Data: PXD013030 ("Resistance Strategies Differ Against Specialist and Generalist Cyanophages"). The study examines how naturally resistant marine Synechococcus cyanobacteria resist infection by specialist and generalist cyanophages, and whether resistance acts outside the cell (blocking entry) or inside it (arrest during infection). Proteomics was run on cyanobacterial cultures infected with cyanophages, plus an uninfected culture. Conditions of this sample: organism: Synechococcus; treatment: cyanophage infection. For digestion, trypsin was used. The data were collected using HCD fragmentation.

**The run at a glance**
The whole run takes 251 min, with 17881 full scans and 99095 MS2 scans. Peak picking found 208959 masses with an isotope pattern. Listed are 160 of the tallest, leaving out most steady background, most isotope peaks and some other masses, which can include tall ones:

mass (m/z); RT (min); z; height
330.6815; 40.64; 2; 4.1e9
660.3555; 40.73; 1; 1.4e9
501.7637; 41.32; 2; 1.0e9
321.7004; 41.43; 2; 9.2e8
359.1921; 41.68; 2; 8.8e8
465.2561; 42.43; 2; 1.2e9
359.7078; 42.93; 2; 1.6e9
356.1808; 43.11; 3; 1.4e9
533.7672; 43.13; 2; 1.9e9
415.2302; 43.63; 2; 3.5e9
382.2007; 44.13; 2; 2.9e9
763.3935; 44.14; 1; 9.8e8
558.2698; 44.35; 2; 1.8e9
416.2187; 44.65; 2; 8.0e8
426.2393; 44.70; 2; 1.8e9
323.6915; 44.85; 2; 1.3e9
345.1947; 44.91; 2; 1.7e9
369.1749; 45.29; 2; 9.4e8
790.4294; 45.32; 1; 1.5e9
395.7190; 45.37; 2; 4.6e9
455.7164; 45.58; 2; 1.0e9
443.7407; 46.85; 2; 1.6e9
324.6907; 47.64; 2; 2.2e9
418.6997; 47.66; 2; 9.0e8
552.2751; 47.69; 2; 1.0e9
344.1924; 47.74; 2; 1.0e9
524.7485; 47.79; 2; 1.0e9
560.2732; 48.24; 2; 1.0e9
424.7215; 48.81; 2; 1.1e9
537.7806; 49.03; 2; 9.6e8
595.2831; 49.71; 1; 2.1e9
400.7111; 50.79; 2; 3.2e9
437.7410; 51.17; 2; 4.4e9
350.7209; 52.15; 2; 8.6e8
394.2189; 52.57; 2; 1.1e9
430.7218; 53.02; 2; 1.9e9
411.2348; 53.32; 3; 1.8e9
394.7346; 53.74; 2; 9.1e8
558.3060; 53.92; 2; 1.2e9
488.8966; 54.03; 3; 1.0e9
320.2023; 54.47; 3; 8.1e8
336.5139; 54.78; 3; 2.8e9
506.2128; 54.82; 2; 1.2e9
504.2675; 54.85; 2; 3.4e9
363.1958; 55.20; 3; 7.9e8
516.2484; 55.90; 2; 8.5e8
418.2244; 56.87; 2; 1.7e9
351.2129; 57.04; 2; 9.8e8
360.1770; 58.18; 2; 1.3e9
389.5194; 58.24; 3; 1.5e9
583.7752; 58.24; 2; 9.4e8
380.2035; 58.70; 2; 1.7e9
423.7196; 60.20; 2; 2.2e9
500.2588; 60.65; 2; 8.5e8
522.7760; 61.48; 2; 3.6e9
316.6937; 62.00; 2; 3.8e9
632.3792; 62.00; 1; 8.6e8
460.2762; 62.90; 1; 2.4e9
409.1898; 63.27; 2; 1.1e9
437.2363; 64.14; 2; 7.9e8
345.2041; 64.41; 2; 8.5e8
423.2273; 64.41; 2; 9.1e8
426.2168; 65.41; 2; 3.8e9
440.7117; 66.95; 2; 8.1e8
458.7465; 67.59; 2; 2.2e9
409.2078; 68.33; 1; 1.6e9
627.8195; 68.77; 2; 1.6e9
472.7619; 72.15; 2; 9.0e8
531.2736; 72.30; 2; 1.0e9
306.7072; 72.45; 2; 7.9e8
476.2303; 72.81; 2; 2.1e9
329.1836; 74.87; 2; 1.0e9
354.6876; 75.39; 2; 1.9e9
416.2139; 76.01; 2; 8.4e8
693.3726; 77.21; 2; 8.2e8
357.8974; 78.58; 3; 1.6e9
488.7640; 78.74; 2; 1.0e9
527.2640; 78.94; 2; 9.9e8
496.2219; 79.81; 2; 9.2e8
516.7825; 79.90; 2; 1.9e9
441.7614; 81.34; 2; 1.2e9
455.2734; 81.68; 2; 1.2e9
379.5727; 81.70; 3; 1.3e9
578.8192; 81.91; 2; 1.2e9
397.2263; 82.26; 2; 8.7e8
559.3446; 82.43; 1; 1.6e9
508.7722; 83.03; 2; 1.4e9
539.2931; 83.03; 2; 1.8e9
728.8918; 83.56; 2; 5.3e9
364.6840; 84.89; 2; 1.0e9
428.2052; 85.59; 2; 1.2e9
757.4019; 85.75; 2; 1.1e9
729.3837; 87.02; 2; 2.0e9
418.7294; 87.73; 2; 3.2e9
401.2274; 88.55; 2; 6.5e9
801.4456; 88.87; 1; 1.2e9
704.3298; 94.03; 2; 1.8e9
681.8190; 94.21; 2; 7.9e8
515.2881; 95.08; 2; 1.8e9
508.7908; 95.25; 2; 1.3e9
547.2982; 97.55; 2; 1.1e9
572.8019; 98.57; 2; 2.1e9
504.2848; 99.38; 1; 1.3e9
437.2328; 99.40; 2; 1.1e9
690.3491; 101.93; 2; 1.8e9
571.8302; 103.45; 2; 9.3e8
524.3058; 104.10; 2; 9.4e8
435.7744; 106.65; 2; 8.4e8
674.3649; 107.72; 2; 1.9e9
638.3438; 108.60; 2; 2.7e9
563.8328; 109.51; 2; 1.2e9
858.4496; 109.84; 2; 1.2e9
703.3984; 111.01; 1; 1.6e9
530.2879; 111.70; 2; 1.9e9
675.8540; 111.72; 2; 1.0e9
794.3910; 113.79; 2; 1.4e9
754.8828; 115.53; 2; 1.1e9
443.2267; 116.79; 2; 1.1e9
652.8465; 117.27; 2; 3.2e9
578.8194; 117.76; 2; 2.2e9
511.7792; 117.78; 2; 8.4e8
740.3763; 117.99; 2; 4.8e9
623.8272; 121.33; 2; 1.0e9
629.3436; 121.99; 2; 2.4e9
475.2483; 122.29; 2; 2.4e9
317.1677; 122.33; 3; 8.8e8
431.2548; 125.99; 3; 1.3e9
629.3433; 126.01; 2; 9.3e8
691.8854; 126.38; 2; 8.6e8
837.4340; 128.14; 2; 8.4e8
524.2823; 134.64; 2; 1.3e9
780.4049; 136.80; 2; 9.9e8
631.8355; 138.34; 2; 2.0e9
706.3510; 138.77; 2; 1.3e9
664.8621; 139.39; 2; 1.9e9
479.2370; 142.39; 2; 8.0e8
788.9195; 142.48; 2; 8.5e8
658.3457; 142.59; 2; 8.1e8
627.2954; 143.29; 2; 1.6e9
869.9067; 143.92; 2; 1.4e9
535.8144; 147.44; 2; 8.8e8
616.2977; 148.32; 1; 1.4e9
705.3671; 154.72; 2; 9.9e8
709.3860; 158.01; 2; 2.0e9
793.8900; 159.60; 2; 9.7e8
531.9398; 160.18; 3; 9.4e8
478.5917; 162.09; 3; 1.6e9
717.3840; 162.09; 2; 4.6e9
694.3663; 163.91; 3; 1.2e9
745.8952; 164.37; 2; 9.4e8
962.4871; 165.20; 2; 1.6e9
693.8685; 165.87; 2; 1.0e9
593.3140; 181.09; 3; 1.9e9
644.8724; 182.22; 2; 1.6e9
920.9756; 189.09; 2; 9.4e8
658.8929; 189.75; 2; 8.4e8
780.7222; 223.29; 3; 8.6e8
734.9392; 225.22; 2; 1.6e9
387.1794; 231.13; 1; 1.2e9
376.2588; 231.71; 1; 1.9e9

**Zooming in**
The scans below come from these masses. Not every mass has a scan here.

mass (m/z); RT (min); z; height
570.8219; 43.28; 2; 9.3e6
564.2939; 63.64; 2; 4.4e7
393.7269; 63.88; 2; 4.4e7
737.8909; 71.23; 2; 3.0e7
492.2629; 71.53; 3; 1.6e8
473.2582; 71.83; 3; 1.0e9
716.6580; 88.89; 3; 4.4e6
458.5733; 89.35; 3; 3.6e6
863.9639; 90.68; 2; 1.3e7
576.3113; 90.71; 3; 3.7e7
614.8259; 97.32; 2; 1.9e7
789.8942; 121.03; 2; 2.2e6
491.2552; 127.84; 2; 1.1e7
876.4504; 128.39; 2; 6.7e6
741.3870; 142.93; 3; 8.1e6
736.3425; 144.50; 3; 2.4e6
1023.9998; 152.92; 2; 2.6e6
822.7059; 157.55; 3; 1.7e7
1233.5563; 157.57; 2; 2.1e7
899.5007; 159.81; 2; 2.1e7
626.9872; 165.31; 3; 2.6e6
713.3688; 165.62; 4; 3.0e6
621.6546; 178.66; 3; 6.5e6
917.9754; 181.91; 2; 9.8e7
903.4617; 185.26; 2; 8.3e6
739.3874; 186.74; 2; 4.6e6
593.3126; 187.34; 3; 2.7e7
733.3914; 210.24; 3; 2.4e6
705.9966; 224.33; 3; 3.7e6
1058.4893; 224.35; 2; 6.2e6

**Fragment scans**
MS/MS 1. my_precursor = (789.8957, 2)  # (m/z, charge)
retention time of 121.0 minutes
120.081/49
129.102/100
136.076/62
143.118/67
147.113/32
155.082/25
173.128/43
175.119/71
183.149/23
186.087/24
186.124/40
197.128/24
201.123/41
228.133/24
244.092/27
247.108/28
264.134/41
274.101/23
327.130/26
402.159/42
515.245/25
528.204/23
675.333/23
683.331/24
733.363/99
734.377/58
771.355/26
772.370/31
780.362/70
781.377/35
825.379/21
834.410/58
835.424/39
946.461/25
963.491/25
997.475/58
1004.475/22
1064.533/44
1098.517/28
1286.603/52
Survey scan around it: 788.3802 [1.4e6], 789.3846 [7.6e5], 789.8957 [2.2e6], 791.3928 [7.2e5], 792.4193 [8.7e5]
Peak labels: 175.119 y1; 734.377 y6; 835.424 y7; 963.491 y8; 1064.533 y9; 274.101 b2; 402.159 b3; 515.245 b4; 946.461 y8-NH3; 781.377 p-NH3++; 136.076 immonium Y
Top candidate: (cam)-TDQLTQTPLYGER (65%); alternatively TD(cam)QLTQTPLYGER (5%); alternatively anything else (30%)
Localization is not certain.

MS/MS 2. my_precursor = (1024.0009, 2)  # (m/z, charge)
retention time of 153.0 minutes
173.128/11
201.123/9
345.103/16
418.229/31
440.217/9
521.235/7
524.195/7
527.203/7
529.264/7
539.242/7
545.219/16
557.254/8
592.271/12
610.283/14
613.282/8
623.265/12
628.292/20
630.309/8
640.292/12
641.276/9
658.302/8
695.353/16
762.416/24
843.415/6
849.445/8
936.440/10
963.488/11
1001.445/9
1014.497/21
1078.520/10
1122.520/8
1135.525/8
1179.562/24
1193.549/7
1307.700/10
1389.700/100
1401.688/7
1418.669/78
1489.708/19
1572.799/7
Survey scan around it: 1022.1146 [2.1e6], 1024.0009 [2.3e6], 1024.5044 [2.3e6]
Peak labels: 762.416 y8; 849.445 y9; 963.488 y10; 1078.520 y11; 1179.562 y12; 1389.700 y14; 695.353 y14++; 201.123 b2; 545.219 b5; 658.302 b6; 527.203 b5-H2O; 640.292 b6-H2O; 641.276 b6-NH3; 173.128 a2; 630.309 a6; 345.103 internal-DND; 628.292 internal-PITDNS
Top candidate: TVDNDLPITDNSPGFGSVAK (90%)

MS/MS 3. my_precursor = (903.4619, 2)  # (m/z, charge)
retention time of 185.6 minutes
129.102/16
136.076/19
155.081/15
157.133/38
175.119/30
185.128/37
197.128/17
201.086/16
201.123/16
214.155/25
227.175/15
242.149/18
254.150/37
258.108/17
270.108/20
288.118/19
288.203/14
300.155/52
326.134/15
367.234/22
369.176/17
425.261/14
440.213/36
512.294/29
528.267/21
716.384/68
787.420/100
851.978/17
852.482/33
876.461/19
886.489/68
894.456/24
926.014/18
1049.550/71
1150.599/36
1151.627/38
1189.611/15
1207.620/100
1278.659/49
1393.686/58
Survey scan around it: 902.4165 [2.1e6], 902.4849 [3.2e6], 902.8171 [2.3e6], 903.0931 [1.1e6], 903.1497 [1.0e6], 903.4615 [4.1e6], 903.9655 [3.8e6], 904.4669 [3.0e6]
Peak labels: 175.119 y1; 288.203 y2; 425.261 y3; 512.294 y4; 716.384 y6; 787.420 y7; 886.489 y8; 1049.550 y9; 1150.599 y10; 1207.620 y11; 1278.659 y12; 1393.686 y13; 185.128 b2; 300.155 b3; 528.267 b5; 1189.611 y11-H2O; 157.133 a2; 894.456 p-H2O++; 136.076 immonium Y
Top candidate: ALS(fo)IDAGTYVAGFSHLR (85%); alternatively anything else (15%)

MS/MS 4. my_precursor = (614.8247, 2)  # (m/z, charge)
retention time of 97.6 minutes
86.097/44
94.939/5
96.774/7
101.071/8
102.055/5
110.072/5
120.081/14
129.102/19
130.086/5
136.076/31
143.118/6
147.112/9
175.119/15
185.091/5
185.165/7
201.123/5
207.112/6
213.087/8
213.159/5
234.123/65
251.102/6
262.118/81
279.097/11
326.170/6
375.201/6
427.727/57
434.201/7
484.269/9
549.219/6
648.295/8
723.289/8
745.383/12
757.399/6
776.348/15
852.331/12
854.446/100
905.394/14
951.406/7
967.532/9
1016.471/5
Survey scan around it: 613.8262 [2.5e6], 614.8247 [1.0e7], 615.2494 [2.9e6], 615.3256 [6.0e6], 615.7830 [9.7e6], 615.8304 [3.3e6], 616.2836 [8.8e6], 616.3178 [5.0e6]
Peak labels: 175.119 y1; 757.399 y7; 854.446 y8; 427.727 y8++; 967.532 y9; 484.269 y9++; 262.118 b2; 375.201 b3; 234.123 a2; 201.123 internal-IS; 86.097 immonium L/I; 110.072 immonium H; 120.081 immonium F
Top candidate: (cam)-GFIPGSHISTR (30%); alternatively anything else (70%)

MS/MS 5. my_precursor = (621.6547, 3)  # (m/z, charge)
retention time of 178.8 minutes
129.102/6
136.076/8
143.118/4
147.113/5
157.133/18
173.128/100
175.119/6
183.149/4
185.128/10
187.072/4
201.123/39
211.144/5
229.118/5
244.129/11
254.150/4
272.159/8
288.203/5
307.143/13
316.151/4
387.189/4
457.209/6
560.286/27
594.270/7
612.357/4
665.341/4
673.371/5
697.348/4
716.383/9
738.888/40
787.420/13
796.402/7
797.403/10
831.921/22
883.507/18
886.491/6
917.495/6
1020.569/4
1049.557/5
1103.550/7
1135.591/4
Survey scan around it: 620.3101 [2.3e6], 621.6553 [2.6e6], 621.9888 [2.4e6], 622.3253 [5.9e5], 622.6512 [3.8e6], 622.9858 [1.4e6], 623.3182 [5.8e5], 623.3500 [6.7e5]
Peak labels: 147.113 y1; 307.143 y2; 560.286 y5; 673.371 y6; 883.507 y8; 1020.569 y9; 1135.591 y10; 738.888 y13++; 796.402 y14++; 831.921 y15++; 201.123 b2; 272.159 b3; 387.189 b4; 129.102 y1-H2O; 254.150 b3-H2O; 173.128 a2; 157.133 internal-LA-CO; 183.149 internal-PL-CO; 185.128 internal-LA; 187.072 internal-AD; 211.144 internal-PL; 457.209 internal-DPLM; 594.270 internal-PLMDH
Top candidate: SLADPLMDHPLLPGVC(cam)K (99%)

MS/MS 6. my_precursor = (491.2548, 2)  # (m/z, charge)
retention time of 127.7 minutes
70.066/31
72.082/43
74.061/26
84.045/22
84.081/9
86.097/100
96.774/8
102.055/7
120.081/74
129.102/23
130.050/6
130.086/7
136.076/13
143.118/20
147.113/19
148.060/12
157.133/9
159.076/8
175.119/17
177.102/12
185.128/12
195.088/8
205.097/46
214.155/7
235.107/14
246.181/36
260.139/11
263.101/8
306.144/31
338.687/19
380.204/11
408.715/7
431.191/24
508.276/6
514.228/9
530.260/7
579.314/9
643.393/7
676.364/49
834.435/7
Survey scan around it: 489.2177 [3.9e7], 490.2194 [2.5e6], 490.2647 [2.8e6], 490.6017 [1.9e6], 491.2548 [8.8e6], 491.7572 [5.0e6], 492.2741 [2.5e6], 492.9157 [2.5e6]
Peak labels: 147.113 y1; 246.181 y2; 508.276 y4; 579.314 y5; 676.364 y6; 338.687 y6++; 834.435 y8; 205.097 b2; 306.144 b3; 129.102 y1-H2O; 130.086 y1-NH3; 380.204 y7-H2O++; 408.715 y8-H2O++; 177.102 a2; 159.076 internal-GT; 235.107 internal-FD-CO; 263.101 internal-FD; 431.191 internal-PAFD; 530.260 internal-PAFDV; 70.066 immonium P; 72.082 immonium V; 74.061 immonium T; 84.081 immonium K-NH3; 120.081 immonium F
Top candidate: FGTPAFDVK (99%)

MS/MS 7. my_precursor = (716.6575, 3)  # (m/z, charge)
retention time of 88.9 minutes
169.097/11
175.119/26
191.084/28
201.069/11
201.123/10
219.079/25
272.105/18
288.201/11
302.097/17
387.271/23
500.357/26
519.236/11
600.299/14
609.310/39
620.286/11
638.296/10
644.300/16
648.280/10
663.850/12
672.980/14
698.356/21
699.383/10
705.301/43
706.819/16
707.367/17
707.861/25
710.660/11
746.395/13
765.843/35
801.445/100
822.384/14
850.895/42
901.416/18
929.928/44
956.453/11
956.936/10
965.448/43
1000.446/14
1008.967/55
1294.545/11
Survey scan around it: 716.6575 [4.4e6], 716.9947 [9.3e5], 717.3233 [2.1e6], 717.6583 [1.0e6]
Peak labels: 175.119 y1; 519.236 y4; 648.280 y5; 705.301 y6; 1294.545 y11; 765.843 y13++; 822.384 y14++; 850.895 y15++; 901.416 y16++; 929.928 y17++; 620.286 y17+++; 965.448 y18++; 1008.967 y19++; 672.980 y19+++; 219.079 b2; 956.453 y18-H2O++; 956.936 y18-NH3++; 1000.446 y19-NH3++; 201.069 b2-H2O; 272.105 b3-H2O; 191.084 a2; 710.660 p-H2O+++
Top candidate: MSAGTGIVHSEMNKGESPC(cam)R (99%)

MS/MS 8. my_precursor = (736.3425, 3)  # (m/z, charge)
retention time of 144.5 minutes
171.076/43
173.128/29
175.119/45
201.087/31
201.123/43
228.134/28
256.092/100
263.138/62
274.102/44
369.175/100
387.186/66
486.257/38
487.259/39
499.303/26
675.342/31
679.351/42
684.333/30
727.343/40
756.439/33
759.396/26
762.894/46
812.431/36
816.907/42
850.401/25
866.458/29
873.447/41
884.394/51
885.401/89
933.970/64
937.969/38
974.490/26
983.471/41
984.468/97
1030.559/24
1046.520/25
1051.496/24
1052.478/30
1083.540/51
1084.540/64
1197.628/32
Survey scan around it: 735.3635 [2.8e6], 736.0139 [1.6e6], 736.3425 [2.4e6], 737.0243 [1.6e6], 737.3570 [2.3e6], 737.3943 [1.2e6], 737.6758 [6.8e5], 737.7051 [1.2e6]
Peak labels: 759.396 y14++; 816.907 y15++; 873.447 y16++; 937.969 y17++; 387.186 y3-NH3
Top candidate: N(deam)GC(cam)EIDSIGAIKDNLSDEQK (60%); alternatively anything else (40%)

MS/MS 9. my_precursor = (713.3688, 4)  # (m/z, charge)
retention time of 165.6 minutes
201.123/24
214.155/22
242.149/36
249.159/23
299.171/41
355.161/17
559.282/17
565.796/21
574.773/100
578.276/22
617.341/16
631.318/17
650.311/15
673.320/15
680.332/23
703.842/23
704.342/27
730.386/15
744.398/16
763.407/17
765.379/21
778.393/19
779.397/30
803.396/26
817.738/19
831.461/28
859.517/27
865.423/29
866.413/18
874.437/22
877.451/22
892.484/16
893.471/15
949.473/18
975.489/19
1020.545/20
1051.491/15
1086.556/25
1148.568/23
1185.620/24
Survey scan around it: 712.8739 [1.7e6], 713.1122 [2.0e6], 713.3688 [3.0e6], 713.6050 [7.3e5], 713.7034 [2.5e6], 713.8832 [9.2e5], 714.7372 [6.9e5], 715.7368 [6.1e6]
Peak labels: 617.341 y5; 803.396 y7; 874.437 y8; 975.489 y9; 242.149 b2; 249.159 b4++; 214.155 a2
Top candidate: IQVRFRDGEQVYAIEATAADGEQKR (40%); alternatively anything else (60%)

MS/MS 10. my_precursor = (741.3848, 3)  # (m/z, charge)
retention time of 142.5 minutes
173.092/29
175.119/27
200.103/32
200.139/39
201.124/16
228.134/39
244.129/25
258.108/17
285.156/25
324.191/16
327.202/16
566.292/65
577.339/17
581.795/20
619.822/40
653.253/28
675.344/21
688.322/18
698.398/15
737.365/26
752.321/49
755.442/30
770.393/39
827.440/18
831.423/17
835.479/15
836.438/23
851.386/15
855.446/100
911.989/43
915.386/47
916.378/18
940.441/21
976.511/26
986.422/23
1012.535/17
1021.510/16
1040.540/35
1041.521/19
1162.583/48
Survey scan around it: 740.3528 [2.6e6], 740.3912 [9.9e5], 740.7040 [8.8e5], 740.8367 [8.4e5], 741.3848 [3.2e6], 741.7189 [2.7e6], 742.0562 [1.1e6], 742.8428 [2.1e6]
Peak labels: 835.479 y7; 1162.583 y10; 581.795 y10++; 770.393 y13++; 855.446 y15++; 911.989 y16++; 976.511 y17++; 1040.540 y19++; 200.103 b3; 200.139 y2-H2O; 201.124 y2-NH3; 258.108 internal-GAE
Top candidate: AAGAELGITYLPDDKGRFEAK (90%)

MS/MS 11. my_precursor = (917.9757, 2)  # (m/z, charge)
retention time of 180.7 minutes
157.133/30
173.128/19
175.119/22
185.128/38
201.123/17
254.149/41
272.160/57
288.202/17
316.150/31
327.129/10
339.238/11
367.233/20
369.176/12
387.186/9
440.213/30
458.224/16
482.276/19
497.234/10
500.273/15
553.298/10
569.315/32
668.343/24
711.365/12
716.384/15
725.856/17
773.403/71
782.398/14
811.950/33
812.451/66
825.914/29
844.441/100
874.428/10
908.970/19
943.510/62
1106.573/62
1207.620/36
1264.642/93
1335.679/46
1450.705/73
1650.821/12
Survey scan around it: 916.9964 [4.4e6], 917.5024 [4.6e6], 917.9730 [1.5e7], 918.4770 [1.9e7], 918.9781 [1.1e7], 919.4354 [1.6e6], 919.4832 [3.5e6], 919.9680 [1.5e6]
Compared with scan 3, the neutral mass is about 29.03 Da heavier. The peaks in common include scan 3's b2, y1 and y2.
Peak labels: 175.119 y1; 288.202 y2; 569.315 y4; 716.384 y5; 773.403 y6; 844.441 y7; 943.510 y8; 1106.573 y9; 1207.620 y10; 1264.642 y11; 1335.679 y12; 668.343 y12++; 1450.705 y13; 725.856 y13++; 782.398 y14++; 1650.821 y15; 825.914 y15++; 185.128 b2; 272.160 b3; 500.273 b5; 254.149 b3-H2O; 367.233 b4-H2O; 553.298 b6-H2O; 711.365 b8-H2O; 874.428 b9-H2O; 157.133 a2; 908.970 p-H2O++; 173.128 internal-LS-CO; 201.123 internal-LS; 316.150 internal-SID; 387.186 internal-SIDA
Top candidate: ALSIDAGTYVAGFSH(cam)LR (75%); alternatively anything else (25%)

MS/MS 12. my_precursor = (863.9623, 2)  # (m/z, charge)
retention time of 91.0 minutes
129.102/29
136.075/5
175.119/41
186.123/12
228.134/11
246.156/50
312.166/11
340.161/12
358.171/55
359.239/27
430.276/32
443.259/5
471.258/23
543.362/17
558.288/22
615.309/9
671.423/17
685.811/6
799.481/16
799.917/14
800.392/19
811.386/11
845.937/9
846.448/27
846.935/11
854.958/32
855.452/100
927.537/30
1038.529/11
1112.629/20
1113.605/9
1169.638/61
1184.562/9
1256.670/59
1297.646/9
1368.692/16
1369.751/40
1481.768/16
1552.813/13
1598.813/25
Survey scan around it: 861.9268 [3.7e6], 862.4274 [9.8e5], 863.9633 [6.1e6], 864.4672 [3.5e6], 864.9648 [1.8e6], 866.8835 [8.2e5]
Peak labels: 175.119 y1; 246.156 y2; 359.239 y3; 430.276 y4; 543.362 y5; 671.423 y6; 799.481 y7; 927.537 y8; 1112.629 y10; 1169.638 y11; 1256.670 y12; 1369.751 y13; 1598.813 y16; 799.917 y16++; 186.123 b2; 358.171 b4; 471.258 b5; 558.288 b6; 615.309 b7; 800.392 b9; 1184.562 b12; 1297.646 b13; 1368.692 b14; 1481.768 b15; 1552.813 b16; 340.161 b4-H2O; 443.259 a5; 854.958 p-H2O++; 855.452 p-NH3++
Top candidate: KGGDLSGGQQQQLAIAR (99%)

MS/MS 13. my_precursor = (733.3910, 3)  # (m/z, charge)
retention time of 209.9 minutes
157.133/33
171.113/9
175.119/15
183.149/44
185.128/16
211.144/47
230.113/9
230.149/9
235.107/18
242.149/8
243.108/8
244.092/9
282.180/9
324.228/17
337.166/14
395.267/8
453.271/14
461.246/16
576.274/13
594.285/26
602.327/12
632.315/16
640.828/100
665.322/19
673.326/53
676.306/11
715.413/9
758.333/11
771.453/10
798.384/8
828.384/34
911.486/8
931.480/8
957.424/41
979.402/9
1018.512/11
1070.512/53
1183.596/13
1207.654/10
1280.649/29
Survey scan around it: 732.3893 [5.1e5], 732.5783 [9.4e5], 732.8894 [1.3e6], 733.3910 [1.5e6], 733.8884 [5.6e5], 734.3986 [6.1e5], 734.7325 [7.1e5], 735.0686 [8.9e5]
Peak labels: 175.119 y1; 771.453 y9; 931.480 y10; 1018.512 y11; 171.113 b1; 242.149 b2; 911.486 b8
Top candidate: (cam)-LAQEEGLLVGISC(cam)GAAAAAAIR (30%); alternatively anything else (70%)

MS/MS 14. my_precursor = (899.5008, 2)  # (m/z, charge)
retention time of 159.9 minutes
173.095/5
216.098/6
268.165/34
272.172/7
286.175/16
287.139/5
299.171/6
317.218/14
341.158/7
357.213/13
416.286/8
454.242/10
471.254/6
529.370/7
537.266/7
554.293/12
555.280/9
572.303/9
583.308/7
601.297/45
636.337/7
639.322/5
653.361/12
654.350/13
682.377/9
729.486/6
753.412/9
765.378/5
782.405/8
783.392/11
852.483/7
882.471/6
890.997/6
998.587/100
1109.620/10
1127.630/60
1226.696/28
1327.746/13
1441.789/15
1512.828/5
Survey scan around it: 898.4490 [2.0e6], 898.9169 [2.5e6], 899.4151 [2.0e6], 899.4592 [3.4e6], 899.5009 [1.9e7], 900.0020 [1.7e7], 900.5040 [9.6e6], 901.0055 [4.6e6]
Peak labels: 317.218 y3; 416.286 y4; 529.370 y5; 729.486 y7; 998.587 y10; 1127.630 y11; 1226.696 y12; 1327.746 y13; 1441.789 y14; 1512.828 y15; 286.175 b3; 357.213 b4; 471.254 b5; 572.303 b6; 1109.620 y11-H2O; 268.165 b3-H2O; 554.293 b6-H2O; 555.280 b6-NH3; 653.361 b7-H2O; 654.350 b7-NH3; 782.405 b8-H2O; 783.392 b8-NH3; 216.098 internal-NT; 299.171 internal-LAN; 583.308 internal-PGDTVL
Top candidate: ATLANTVEPGDTVLVAVK (99%)

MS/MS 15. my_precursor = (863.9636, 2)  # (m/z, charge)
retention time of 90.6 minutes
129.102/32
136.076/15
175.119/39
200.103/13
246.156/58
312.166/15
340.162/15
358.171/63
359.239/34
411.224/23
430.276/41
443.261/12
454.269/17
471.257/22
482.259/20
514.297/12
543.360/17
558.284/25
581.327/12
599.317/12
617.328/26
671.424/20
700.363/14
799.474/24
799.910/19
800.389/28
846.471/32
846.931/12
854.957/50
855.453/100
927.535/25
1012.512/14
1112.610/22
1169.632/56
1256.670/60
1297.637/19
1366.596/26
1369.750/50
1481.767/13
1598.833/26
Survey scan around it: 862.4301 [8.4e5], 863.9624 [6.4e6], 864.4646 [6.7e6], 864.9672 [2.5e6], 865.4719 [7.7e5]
Same precursor as scan 12 and at about the same time. Recurring here: that scan's y7, y8, y10, y11, y12, y13, y16 and y16++.
Peak labels: 175.119 y1; 246.156 y2; 359.239 y3; 430.276 y4; 543.360 y5; 671.424 y6; 799.474 y7; 927.535 y8; 1112.610 y10; 1169.632 y11; 1256.670 y12; 1369.750 y13; 1598.833 y16; 799.910 y16++; 358.171 b4; 471.257 b5; 558.284 b6; 800.389 b9; 1297.637 b13; 1481.767 b15; 340.162 b4-H2O; 443.261 a5; 854.957 p-H2O++; 855.453 p-NH3++
Top candidate: KGGDLSGGQQQQLAIAR (99%)

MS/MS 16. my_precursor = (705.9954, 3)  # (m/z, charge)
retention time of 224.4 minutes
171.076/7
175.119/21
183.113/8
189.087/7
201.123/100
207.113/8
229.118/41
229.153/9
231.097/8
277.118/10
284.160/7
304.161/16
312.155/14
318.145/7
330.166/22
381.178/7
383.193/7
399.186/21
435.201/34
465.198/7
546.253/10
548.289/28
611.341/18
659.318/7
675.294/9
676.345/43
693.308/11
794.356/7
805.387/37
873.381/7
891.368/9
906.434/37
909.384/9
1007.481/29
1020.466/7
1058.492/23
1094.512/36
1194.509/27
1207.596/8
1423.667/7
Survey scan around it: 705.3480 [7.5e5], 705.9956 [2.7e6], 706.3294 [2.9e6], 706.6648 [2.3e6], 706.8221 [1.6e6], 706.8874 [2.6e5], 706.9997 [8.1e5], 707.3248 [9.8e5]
Peak labels: 175.119 y1; 304.161 y2; 435.201 y3; 548.289 y4; 676.345 y5; 805.387 y6; 906.434 y7; 1007.481 y8; 1094.512 y9; 1207.596 y10; 1423.667 y12; 229.118 b2; 330.166 b3; 693.308 b6; 794.356 b7; 909.384 b8; 659.318 y5-NH3; 312.155 b3-H2O; 399.186 b4-H2O; 546.253 b5-H2O; 675.294 b6-H2O; 891.368 b8-H2O; 201.123 a2; 1058.492 p++; 171.076 internal-TS-H2O; 189.087 internal-TS; 231.097 internal-ET; 277.118 internal-FE; 465.198 internal-TSFE
Top candidate: DLTSFETDLSTTEQLMER (99%)

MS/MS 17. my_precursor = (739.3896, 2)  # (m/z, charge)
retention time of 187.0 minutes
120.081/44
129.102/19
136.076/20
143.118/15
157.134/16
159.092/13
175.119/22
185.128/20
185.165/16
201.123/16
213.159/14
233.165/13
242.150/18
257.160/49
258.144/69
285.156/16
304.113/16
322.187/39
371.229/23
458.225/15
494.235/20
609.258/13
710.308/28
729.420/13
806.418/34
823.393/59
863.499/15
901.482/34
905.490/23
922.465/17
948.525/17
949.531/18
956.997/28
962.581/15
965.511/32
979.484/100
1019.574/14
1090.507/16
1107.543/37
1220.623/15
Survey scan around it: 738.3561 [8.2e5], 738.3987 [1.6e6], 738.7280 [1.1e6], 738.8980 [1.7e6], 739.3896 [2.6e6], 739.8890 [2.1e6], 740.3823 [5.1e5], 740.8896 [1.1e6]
Peak labels: 175.119 y1; 322.187 y2; 494.235 y4; 609.258 y5; 710.308 y6; 823.393 y7; 922.465 y8; 979.484 y9; 1107.543 y10; 1220.623 y11; 258.144 b3; 371.229 b4; 1090.507 y10-NH3; 185.165 internal-VL-CO; 213.159 internal-VL; 242.150 internal-LQ; 285.156 internal-QGV; 120.081 immonium F
Top candidate: SGILQGVLTDGDFR (99%)

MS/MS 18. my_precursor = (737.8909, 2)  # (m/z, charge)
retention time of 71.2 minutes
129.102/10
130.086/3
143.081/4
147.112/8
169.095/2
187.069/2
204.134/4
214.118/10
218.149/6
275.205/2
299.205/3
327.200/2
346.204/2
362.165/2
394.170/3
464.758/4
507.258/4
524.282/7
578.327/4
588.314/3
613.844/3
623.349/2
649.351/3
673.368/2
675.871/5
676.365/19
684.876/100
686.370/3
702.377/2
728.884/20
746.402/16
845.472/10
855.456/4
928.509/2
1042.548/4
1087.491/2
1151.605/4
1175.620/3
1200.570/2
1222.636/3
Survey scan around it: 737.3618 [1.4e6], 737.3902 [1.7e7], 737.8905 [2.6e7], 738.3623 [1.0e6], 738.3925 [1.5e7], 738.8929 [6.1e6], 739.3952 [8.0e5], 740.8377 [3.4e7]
Peak labels: 147.112 y1; 275.205 y2; 845.472 y7; 1175.620 y10; 588.314 y10++; 673.368 y12++; 187.069 b2; 1087.491 b10; 1200.570 b11; 129.102 y1-H2O; 130.086 y1-NH3; 728.884 p-H2O++
Top candidate: EGISKDE(cam)AEALKK (35%); alternatively EGISKDEAE(cam)ALKK (35%); alternatively anything else (30%)
Localization is not certain.

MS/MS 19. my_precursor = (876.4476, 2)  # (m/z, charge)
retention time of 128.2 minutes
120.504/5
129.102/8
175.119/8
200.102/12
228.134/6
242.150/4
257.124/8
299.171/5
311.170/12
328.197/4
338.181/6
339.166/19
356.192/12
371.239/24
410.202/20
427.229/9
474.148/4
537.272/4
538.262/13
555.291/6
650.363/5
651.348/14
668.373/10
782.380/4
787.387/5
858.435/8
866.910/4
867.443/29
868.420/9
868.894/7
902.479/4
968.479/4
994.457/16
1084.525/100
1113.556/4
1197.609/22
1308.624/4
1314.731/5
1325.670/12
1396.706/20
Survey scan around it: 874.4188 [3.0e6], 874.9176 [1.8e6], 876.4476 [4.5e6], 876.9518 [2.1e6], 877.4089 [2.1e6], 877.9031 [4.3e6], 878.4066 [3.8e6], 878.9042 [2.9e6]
Peak labels: 175.119 y1; 371.239 y3; 787.387 y7; 858.435 y8; 1084.525 y10; 1197.609 y11; 1325.670 y12; 1396.706 y13; 200.102 b2; 257.124 b3; 356.192 b4; 427.229 b5; 555.291 b6; 668.373 b7; 338.181 b4-H2O; 339.166 b4-NH3; 410.202 b5-NH3; 537.272 b6-H2O; 538.262 b6-NH3; 650.363 b7-H2O; 651.348 b7-NH3; 328.197 a4; 867.443 p-H2O++; 228.134 internal-AGV; 242.150 internal-QL; 299.171 internal-VAQ
Top candidate: QAGVAQLPEATEADPVR (99%)

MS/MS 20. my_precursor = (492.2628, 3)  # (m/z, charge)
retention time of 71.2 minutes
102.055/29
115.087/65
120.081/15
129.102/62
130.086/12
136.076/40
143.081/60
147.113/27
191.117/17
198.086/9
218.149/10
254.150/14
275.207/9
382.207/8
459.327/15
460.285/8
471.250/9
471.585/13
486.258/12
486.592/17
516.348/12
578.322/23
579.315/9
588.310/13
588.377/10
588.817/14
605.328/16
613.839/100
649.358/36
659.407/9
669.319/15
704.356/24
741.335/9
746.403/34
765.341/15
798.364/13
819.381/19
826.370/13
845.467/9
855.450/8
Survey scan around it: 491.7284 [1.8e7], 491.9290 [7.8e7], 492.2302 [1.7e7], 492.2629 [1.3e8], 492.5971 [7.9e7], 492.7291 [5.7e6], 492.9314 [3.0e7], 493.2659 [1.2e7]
Peak labels: 147.113 y1; 275.207 y2; 459.327 y4; 659.407 y6; 845.467 y7; 588.310 y10++; 129.102 y1-H2O; 130.086 y1-NH3; 579.315 y10-H2O++; 798.364 b7-H2O; 102.055 a1; 486.258 p-H2O+++; 486.592 p-H2O+++ M+1; 588.817 y10++ M+1
Top candidate: EGISKDE(cam)AEALKK (30%); alternatively EGISK(cam)DEAEALKK (25%); alternatively EGISKD(cam)EAEALKK (10%); alternatively anything else (35%)
Localization is not certain.

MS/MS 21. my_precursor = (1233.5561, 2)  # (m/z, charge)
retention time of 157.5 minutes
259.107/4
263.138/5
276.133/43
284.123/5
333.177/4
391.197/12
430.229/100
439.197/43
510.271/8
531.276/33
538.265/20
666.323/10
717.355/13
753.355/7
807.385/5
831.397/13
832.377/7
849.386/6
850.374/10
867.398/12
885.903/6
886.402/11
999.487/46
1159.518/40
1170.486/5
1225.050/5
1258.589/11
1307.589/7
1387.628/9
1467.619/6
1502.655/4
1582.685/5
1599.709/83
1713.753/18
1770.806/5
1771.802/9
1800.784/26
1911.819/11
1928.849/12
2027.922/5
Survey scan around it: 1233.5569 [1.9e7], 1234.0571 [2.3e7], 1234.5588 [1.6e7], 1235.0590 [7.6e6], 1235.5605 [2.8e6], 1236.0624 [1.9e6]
Peak labels: 333.177 y3; 430.229 y4; 531.276 y5; 717.355 y6; 831.397 y7; 999.487 y9; 1159.518 y10; 1258.589 y11; 1387.628 y12; 1502.655 y13; 1599.709 y14; 1713.753 y15; 1800.784 y16; 1928.849 y17; 2027.922 y18; 276.133 b2; 439.197 b3; 538.265 b4; 666.323 b5; 753.355 b6; 867.398 b7; 1307.589 b11; 1467.619 b12; 1582.685 y14-NH3; 1911.819 y17-NH3; 259.107 b2-NH3; 849.386 b7-H2O; 850.374 b7-NH3; 510.271 a4; 1225.050 p-NH3++; 263.138 internal-YV; 284.123 internal-PGE; 391.197 internal-QYV
Top candidate: FQYVQSNPDEVC(cam)PANWTPGEK (99%)

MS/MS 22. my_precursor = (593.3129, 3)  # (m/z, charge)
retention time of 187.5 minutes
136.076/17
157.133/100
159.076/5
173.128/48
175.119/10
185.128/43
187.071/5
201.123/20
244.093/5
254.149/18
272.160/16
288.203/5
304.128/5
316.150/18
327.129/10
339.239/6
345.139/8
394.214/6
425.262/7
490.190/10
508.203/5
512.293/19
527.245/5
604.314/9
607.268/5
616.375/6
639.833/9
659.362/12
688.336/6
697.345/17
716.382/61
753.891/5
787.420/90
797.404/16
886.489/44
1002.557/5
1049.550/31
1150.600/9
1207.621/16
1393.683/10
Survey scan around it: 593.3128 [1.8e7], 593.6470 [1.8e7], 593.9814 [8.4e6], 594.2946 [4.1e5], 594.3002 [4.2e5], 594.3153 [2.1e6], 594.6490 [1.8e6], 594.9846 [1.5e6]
Against scan 3, the neutral mass is about 27.99 Da lighter. Shared peaks include scan 3's y4, y6, y7, y8, y9, y10, y11 and y13. Moved by the same mass: scan 3's b3 to 272.160.
Peak labels: 175.119 y1; 288.203 y2; 425.262 y3; 512.293 y4; 659.362 y5; 716.382 y6; 787.420 y7; 394.214 y7++; 886.489 y8; 1049.550 y9; 1150.600 y10; 1207.621 y11; 604.314 y11++; 639.833 y12++; 1393.683 y13; 697.345 y13++; 753.891 y14++; 797.404 y15++; 185.128 b2; 272.160 b3; 688.336 y13-H2O++; 254.149 b3-H2O; 157.133 a2; 159.076 internal-GT; 173.128 internal-LS-CO; 187.071 internal-DA; 201.123 internal-LS; 244.093 internal-DAG; 316.150 internal-SID; 345.139 internal-DAGT; 136.076 immonium Y
Top candidate: ALSIDAGTYVAGFSHLR (99%)

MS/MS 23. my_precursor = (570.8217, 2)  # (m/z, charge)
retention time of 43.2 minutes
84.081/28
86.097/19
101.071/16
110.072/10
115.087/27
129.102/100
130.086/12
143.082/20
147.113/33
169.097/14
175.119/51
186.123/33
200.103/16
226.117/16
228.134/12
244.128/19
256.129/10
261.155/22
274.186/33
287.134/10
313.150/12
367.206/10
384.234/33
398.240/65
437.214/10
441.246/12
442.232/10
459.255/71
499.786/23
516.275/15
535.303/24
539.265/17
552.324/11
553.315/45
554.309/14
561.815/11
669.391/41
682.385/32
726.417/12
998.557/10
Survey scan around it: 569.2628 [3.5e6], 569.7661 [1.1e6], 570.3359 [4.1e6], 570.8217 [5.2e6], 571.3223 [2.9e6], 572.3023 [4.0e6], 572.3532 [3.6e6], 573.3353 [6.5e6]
Peak labels: 147.113 y1; 261.155 y2; 459.255 y4; 669.391 y6; 998.557 y9; 499.786 y9++; 535.303 y10++; 143.082 b2; 200.103 b3; 287.134 b4; 682.385 b7; 129.102 y1-H2O; 130.086 y1-NH3; 244.128 y2-NH3; 441.246 y4-H2O; 442.232 y4-NH3; 115.087 a2; 561.815 p-H2O++; 313.150 internal-PTN; 84.081 immonium K-NH3; 86.097 immonium L/I
Top candidate: AAGSK(cam)PIPTNK (75%); alternatively anything else (25%)

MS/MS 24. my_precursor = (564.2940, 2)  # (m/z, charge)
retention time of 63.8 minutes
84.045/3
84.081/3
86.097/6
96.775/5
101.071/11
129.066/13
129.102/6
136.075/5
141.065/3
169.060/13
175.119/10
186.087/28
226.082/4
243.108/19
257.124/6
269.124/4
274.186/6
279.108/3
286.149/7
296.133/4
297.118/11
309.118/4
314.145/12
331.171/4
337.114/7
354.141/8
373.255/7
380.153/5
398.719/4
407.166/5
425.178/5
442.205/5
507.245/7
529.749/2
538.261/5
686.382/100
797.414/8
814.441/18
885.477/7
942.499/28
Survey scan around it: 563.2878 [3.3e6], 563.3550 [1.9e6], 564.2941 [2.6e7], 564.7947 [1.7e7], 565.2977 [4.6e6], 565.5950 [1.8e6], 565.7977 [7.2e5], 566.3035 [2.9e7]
Peak labels: 175.119 y1; 274.186 y2; 373.255 y3; 686.382 y6; 814.441 y7; 885.477 y8; 942.499 y9; 186.087 b2; 243.108 b3; 314.145 b4; 442.205 b5; 797.414 y7-NH3; 398.719 y7-H2O++; 169.060 b2-NH3; 226.082 b3-NH3; 296.133 b4-H2O; 297.118 b4-NH3; 425.178 b5-NH3; 286.149 a4; 129.066 internal-GA; 257.124 internal-QGA; 84.045 immonium Q-NH3; 101.071 immonium Q
Top candidate: GQGAQPTDVVR (99%)

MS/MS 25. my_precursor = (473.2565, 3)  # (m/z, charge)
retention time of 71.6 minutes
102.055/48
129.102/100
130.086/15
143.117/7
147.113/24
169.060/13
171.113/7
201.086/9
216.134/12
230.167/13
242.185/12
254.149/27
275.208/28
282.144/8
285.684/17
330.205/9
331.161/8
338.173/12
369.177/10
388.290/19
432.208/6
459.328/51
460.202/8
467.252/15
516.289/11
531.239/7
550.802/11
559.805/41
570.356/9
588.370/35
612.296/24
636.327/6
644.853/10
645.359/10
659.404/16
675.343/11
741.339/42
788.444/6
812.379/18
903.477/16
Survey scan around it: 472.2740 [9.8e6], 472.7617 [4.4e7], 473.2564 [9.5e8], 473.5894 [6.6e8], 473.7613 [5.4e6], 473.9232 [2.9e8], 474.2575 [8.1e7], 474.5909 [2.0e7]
Peak labels: 147.113 y1; 275.208 y2; 388.290 y3; 459.328 y4; 230.167 y4++; 588.370 y5; 659.404 y6; 330.205 y6++; 788.444 y7; 903.477 y8; 516.289 y9++; 559.805 y10++; 644.853 y12++; 636.327 b12++; 129.102 y1-H2O; 130.086 y1-NH3; 570.356 y5-H2O; 285.684 y5-H2O++; 550.802 y10-H2O++; 169.060 b2-H2O; 282.144 b3-H2O; 369.177 b4-H2O; 612.296 b6-H2O; 741.339 b7-H2O; 812.379 b8-H2O; 102.055 a1; 467.252 p-H2O+++; 143.117 internal-GI-CO; 171.113 internal-GI; 201.086 internal-EA; 216.134 internal-SK; 242.185 internal-LK; 331.161 internal-SKD; 460.202 internal-SKDE; 645.359 y12++ M+1
Top candidate: EGISKDEAEALKK (99%)

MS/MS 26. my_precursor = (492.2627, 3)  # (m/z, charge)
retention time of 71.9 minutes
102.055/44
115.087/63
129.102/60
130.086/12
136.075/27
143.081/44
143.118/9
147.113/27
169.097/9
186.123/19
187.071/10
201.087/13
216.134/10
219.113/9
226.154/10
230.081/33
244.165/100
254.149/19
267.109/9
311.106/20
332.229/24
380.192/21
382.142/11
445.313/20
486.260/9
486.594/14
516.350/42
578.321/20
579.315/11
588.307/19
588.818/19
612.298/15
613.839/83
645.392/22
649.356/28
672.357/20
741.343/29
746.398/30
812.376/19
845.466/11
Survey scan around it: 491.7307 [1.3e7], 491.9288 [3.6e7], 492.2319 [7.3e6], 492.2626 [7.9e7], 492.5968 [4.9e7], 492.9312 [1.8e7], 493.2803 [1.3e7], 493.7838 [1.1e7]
Relative to scan 25, the neutral mass is about 57.02 Da heavier. The peaks in common include scan 25's y1. Shifted by that mass: scan 25's y2 to 332.229, y3 to 445.313, y4 to 516.350, y5 to 645.392, y7 to 845.466.
Peak labels: 147.113 y1; 332.229 y2; 445.313 y3; 516.350 y4; 645.392 y5; 845.466 y7; 187.071 b2; 129.102 y1-H2O; 130.086 y1-NH3; 579.315 y10-H2O++; 612.298 b6-H2O; 741.343 b7-H2O; 812.376 b8-H2O; 102.055 a1; 486.260 p-H2O+++; 486.594 p-H2O+++ M+1
Top candidate: EGISKDEAEALK(cam)K (90%)

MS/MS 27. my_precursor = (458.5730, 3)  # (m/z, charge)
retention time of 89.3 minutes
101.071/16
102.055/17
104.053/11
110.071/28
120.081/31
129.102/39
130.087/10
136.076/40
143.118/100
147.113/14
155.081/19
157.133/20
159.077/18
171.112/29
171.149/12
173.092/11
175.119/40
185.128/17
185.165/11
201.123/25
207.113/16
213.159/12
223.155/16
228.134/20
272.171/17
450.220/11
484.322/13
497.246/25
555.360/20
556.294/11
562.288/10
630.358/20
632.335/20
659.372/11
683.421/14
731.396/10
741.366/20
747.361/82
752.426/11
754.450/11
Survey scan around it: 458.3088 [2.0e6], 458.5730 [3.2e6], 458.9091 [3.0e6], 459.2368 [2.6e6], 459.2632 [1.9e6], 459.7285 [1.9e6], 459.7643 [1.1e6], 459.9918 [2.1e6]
Peak labels: 175.119 y1; 272.171 y2; 556.294 y4; 752.426 y6; 562.288 y10++; 223.155 a2; 101.071 immonium Q; 102.055 immonium E; 110.071 immonium H; 120.081 immonium F
Top candidate: HIGGQEPVHFPR (90%)

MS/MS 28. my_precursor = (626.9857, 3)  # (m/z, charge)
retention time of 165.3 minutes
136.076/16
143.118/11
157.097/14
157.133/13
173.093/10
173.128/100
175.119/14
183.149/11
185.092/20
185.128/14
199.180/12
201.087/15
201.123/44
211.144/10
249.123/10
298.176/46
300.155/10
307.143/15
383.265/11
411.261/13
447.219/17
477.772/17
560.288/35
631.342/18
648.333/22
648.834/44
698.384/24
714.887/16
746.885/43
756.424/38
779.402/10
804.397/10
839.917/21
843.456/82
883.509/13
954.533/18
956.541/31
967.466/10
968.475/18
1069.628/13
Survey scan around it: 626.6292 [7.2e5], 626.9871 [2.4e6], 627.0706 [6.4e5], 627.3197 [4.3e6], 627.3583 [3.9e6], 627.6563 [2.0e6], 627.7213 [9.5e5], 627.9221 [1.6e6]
Against scan 5, this peptide measures about 15.99 Da heavier. The peaks in common include scan 5's b2, y2, y5 and y8. Shifted by that mass, divided by the ion's charge: that scan's y13++ to 746.885, y14++ to 804.397, y15++ to 839.917.
Peak labels: 307.143 y2; 560.288 y5; 883.509 y8; 746.885 y13++; 804.397 y14++; 839.917 y15++; 201.123 b2; 714.887 y13-CH4SO++; 173.128 a2; 300.155 internal-LAD
Top candidate: SLADPLM(ox)DHPLLPGVC(cam)K (90%)

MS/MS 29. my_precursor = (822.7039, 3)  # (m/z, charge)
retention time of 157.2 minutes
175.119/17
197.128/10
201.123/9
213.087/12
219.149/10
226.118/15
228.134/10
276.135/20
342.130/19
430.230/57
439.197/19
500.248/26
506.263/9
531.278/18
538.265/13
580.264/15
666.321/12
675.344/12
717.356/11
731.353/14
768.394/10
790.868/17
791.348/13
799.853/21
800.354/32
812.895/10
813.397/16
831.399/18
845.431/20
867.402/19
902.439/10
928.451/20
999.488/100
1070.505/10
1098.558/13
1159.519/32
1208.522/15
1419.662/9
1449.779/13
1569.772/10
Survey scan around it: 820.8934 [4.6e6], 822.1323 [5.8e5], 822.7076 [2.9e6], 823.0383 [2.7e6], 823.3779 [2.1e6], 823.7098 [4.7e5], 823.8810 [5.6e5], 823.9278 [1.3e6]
The same neutral mass as scan 21, at another charge and at about the same time. Shared peaks include scan 21's b5, b7, y4, y5, y6, y7, y9 and y10.
Peak labels: 430.230 y4; 531.278 y5; 717.356 y6; 831.399 y7; 902.439 y8; 999.488 y9; 500.248 y9++; 1159.519 y10; 580.264 y10++; 800.354 y14++; 276.135 b2; 439.197 b3; 538.265 b4; 666.321 b5; 867.402 b7; 1208.522 b10; 791.348 y14-H2O++; 213.087 internal-PD; 228.134 internal-VQ; 342.130 internal-PDE
Top candidate: FQYVQSNPDEVC(cam)PANWTPGEK (99%)

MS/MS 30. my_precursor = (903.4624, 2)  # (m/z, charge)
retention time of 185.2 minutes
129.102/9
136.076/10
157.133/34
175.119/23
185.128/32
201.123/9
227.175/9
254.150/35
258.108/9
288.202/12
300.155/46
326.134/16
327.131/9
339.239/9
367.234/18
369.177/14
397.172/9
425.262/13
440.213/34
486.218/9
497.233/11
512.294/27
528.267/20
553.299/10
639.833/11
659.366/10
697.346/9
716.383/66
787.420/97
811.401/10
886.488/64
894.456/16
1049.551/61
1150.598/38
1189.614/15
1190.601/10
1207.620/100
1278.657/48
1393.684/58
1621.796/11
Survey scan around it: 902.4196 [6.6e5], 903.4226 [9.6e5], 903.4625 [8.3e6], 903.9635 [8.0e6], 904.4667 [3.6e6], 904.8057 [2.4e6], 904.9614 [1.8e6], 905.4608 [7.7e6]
Same precursor as scan 3 and at about the same time. Recurring here: that scan's y6, y7, y8, y9, y10, y11, y12 and y13.
Peak labels: 175.119 y1; 288.202 y2; 425.262 y3; 512.294 y4; 659.366 y5; 716.383 y6; 787.420 y7; 886.488 y8; 1049.551 y9; 1150.598 y10; 1207.620 y11; 1278.657 y12; 639.833 y12++; 1393.684 y13; 697.346 y13++; 1621.796 y15; 811.401 y15++; 185.128 b2; 300.155 b3; 528.267 b5; 1189.614 y11-H2O; 1190.601 y11-NH3; 157.133 a2; 894.456 p-H2O++; 136.076 immonium Y
Top candidate: ALS(fo)IDAGTYVAGFSHLR (85%); alternatively anything else (15%)

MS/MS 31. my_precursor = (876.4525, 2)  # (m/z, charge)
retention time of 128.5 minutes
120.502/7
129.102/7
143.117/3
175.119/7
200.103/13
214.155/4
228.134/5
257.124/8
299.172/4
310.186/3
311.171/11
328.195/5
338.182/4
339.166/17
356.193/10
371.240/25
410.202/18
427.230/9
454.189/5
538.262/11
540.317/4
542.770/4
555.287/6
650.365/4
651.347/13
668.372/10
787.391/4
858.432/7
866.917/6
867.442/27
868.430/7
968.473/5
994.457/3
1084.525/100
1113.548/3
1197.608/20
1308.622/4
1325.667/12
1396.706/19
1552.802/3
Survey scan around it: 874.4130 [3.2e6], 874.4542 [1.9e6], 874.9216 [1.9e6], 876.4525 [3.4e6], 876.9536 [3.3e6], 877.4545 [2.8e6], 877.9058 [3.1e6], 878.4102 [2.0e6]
Same precursor as scan 19 and at about the same time. Shared peaks include scan 19's y1, y3, y7, y8, y10, y11, y12 and y13.
Peak labels: 175.119 y1; 371.240 y3; 787.391 y7; 858.432 y8; 1084.525 y10; 542.770 y10++; 1197.608 y11; 1325.667 y12; 1396.706 y13; 1552.802 y15; 200.103 b2; 257.124 b3; 356.193 b4; 427.230 b5; 555.287 b6; 668.372 b7; 338.182 b4-H2O; 339.166 b4-NH3; 410.202 b5-NH3; 538.262 b6-NH3; 650.365 b7-H2O; 651.347 b7-NH3; 328.195 a4; 867.442 p-H2O++; 228.134 internal-AGV; 299.172 internal-VAQ
Top candidate: QAGVAQLPEATEADPVR (99%)

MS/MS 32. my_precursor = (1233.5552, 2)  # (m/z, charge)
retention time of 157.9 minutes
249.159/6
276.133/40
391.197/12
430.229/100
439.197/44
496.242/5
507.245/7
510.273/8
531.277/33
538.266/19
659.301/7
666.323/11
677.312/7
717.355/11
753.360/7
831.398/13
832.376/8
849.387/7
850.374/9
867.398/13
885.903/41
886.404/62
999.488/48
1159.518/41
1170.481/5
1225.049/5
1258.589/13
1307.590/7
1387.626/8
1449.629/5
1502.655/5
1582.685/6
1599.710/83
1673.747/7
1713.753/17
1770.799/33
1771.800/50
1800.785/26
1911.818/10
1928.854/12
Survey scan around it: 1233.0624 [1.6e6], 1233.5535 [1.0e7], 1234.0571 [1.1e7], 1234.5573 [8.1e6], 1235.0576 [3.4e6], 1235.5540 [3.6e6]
Same precursor as scan 21 and at about the same time. The peaks in common include scan 21's y10, y11, y12, y13, y14, y15, y16 and y17.
Peak labels: 430.229 y4; 531.277 y5; 717.355 y6; 831.398 y7; 999.488 y9; 1159.518 y10; 1258.589 y11; 1387.626 y12; 1502.655 y13; 1599.710 y14; 1713.753 y15; 1800.785 y16; 1928.854 y17; 276.133 b2; 439.197 b3; 538.266 b4; 666.323 b5; 753.360 b6; 867.398 b7; 1307.590 b11; 1582.685 y14-NH3; 1911.818 y17-NH3; 849.387 b7-H2O; 850.374 b7-NH3; 510.273 a4; 1225.049 p-NH3++; 391.197 internal-QYV
Top candidate: FQYVQSNPDEVC(cam)PANWTPGEK (99%)

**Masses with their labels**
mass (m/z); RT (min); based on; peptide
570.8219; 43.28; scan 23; AAGSK(cam)PIPTNK (uncertain)
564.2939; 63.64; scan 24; GQGAQPTDVVR
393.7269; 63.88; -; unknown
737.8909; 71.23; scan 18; EGISKDE(cam)AEALKK (only a guess)
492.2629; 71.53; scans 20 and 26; EGISKDEAEALK(cam)K
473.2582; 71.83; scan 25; EGISKDEAEALKK
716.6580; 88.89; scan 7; MSAGTGIVHSEMNKGESPC(cam)R
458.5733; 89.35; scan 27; HIGGQEPVHFPR
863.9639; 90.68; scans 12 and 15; KGGDLSGGQQQQLAIAR
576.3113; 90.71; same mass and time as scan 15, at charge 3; KGGDLSGGQQQQLAIAR
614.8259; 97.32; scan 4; (cam)-GFIPGSHISTR (only a guess)
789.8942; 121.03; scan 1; (cam)-TDQLTQTPLYGER (uncertain)
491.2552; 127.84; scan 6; FGTPAFDVK
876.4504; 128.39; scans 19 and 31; QAGVAQLPEATEADPVR
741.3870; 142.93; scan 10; AAGAELGITYLPDDKGRFEAK
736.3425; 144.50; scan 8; N(deam)GC(cam)EIDSIGAIKDNLSDEQK (uncertain)
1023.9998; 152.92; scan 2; TVDNDLPITDNSPGFGSVAK
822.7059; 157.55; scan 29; FQYVQSNPDEVC(cam)PANWTPGEK
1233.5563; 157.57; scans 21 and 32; FQYVQSNPDEVC(cam)PANWTPGEK
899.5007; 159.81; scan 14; ATLANTVEPGDTVLVAVK
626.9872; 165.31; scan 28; SLADPLM(ox)DHPLLPGVC(cam)K
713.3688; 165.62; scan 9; IQVRFRDGEQVYAIEATAADGEQKR (only a guess)
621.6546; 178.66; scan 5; SLADPLMDHPLLPGVC(cam)K
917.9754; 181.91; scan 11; ALSIDAGTYVAGFSH(cam)LR (uncertain)
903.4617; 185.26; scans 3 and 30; ALS(fo)IDAGTYVAGFSHLR
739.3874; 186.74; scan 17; SGILQGVLTDGDFR
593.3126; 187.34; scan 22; ALSIDAGTYVAGFSHLR
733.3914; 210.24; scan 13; (cam)-LAQEEGLLVGISC(cam)GAAAAAAIR (only a guess)
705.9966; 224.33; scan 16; DLTSFETDLSTTEQLMER
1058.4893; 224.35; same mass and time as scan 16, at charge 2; DLTSFETDLSTTEQLMER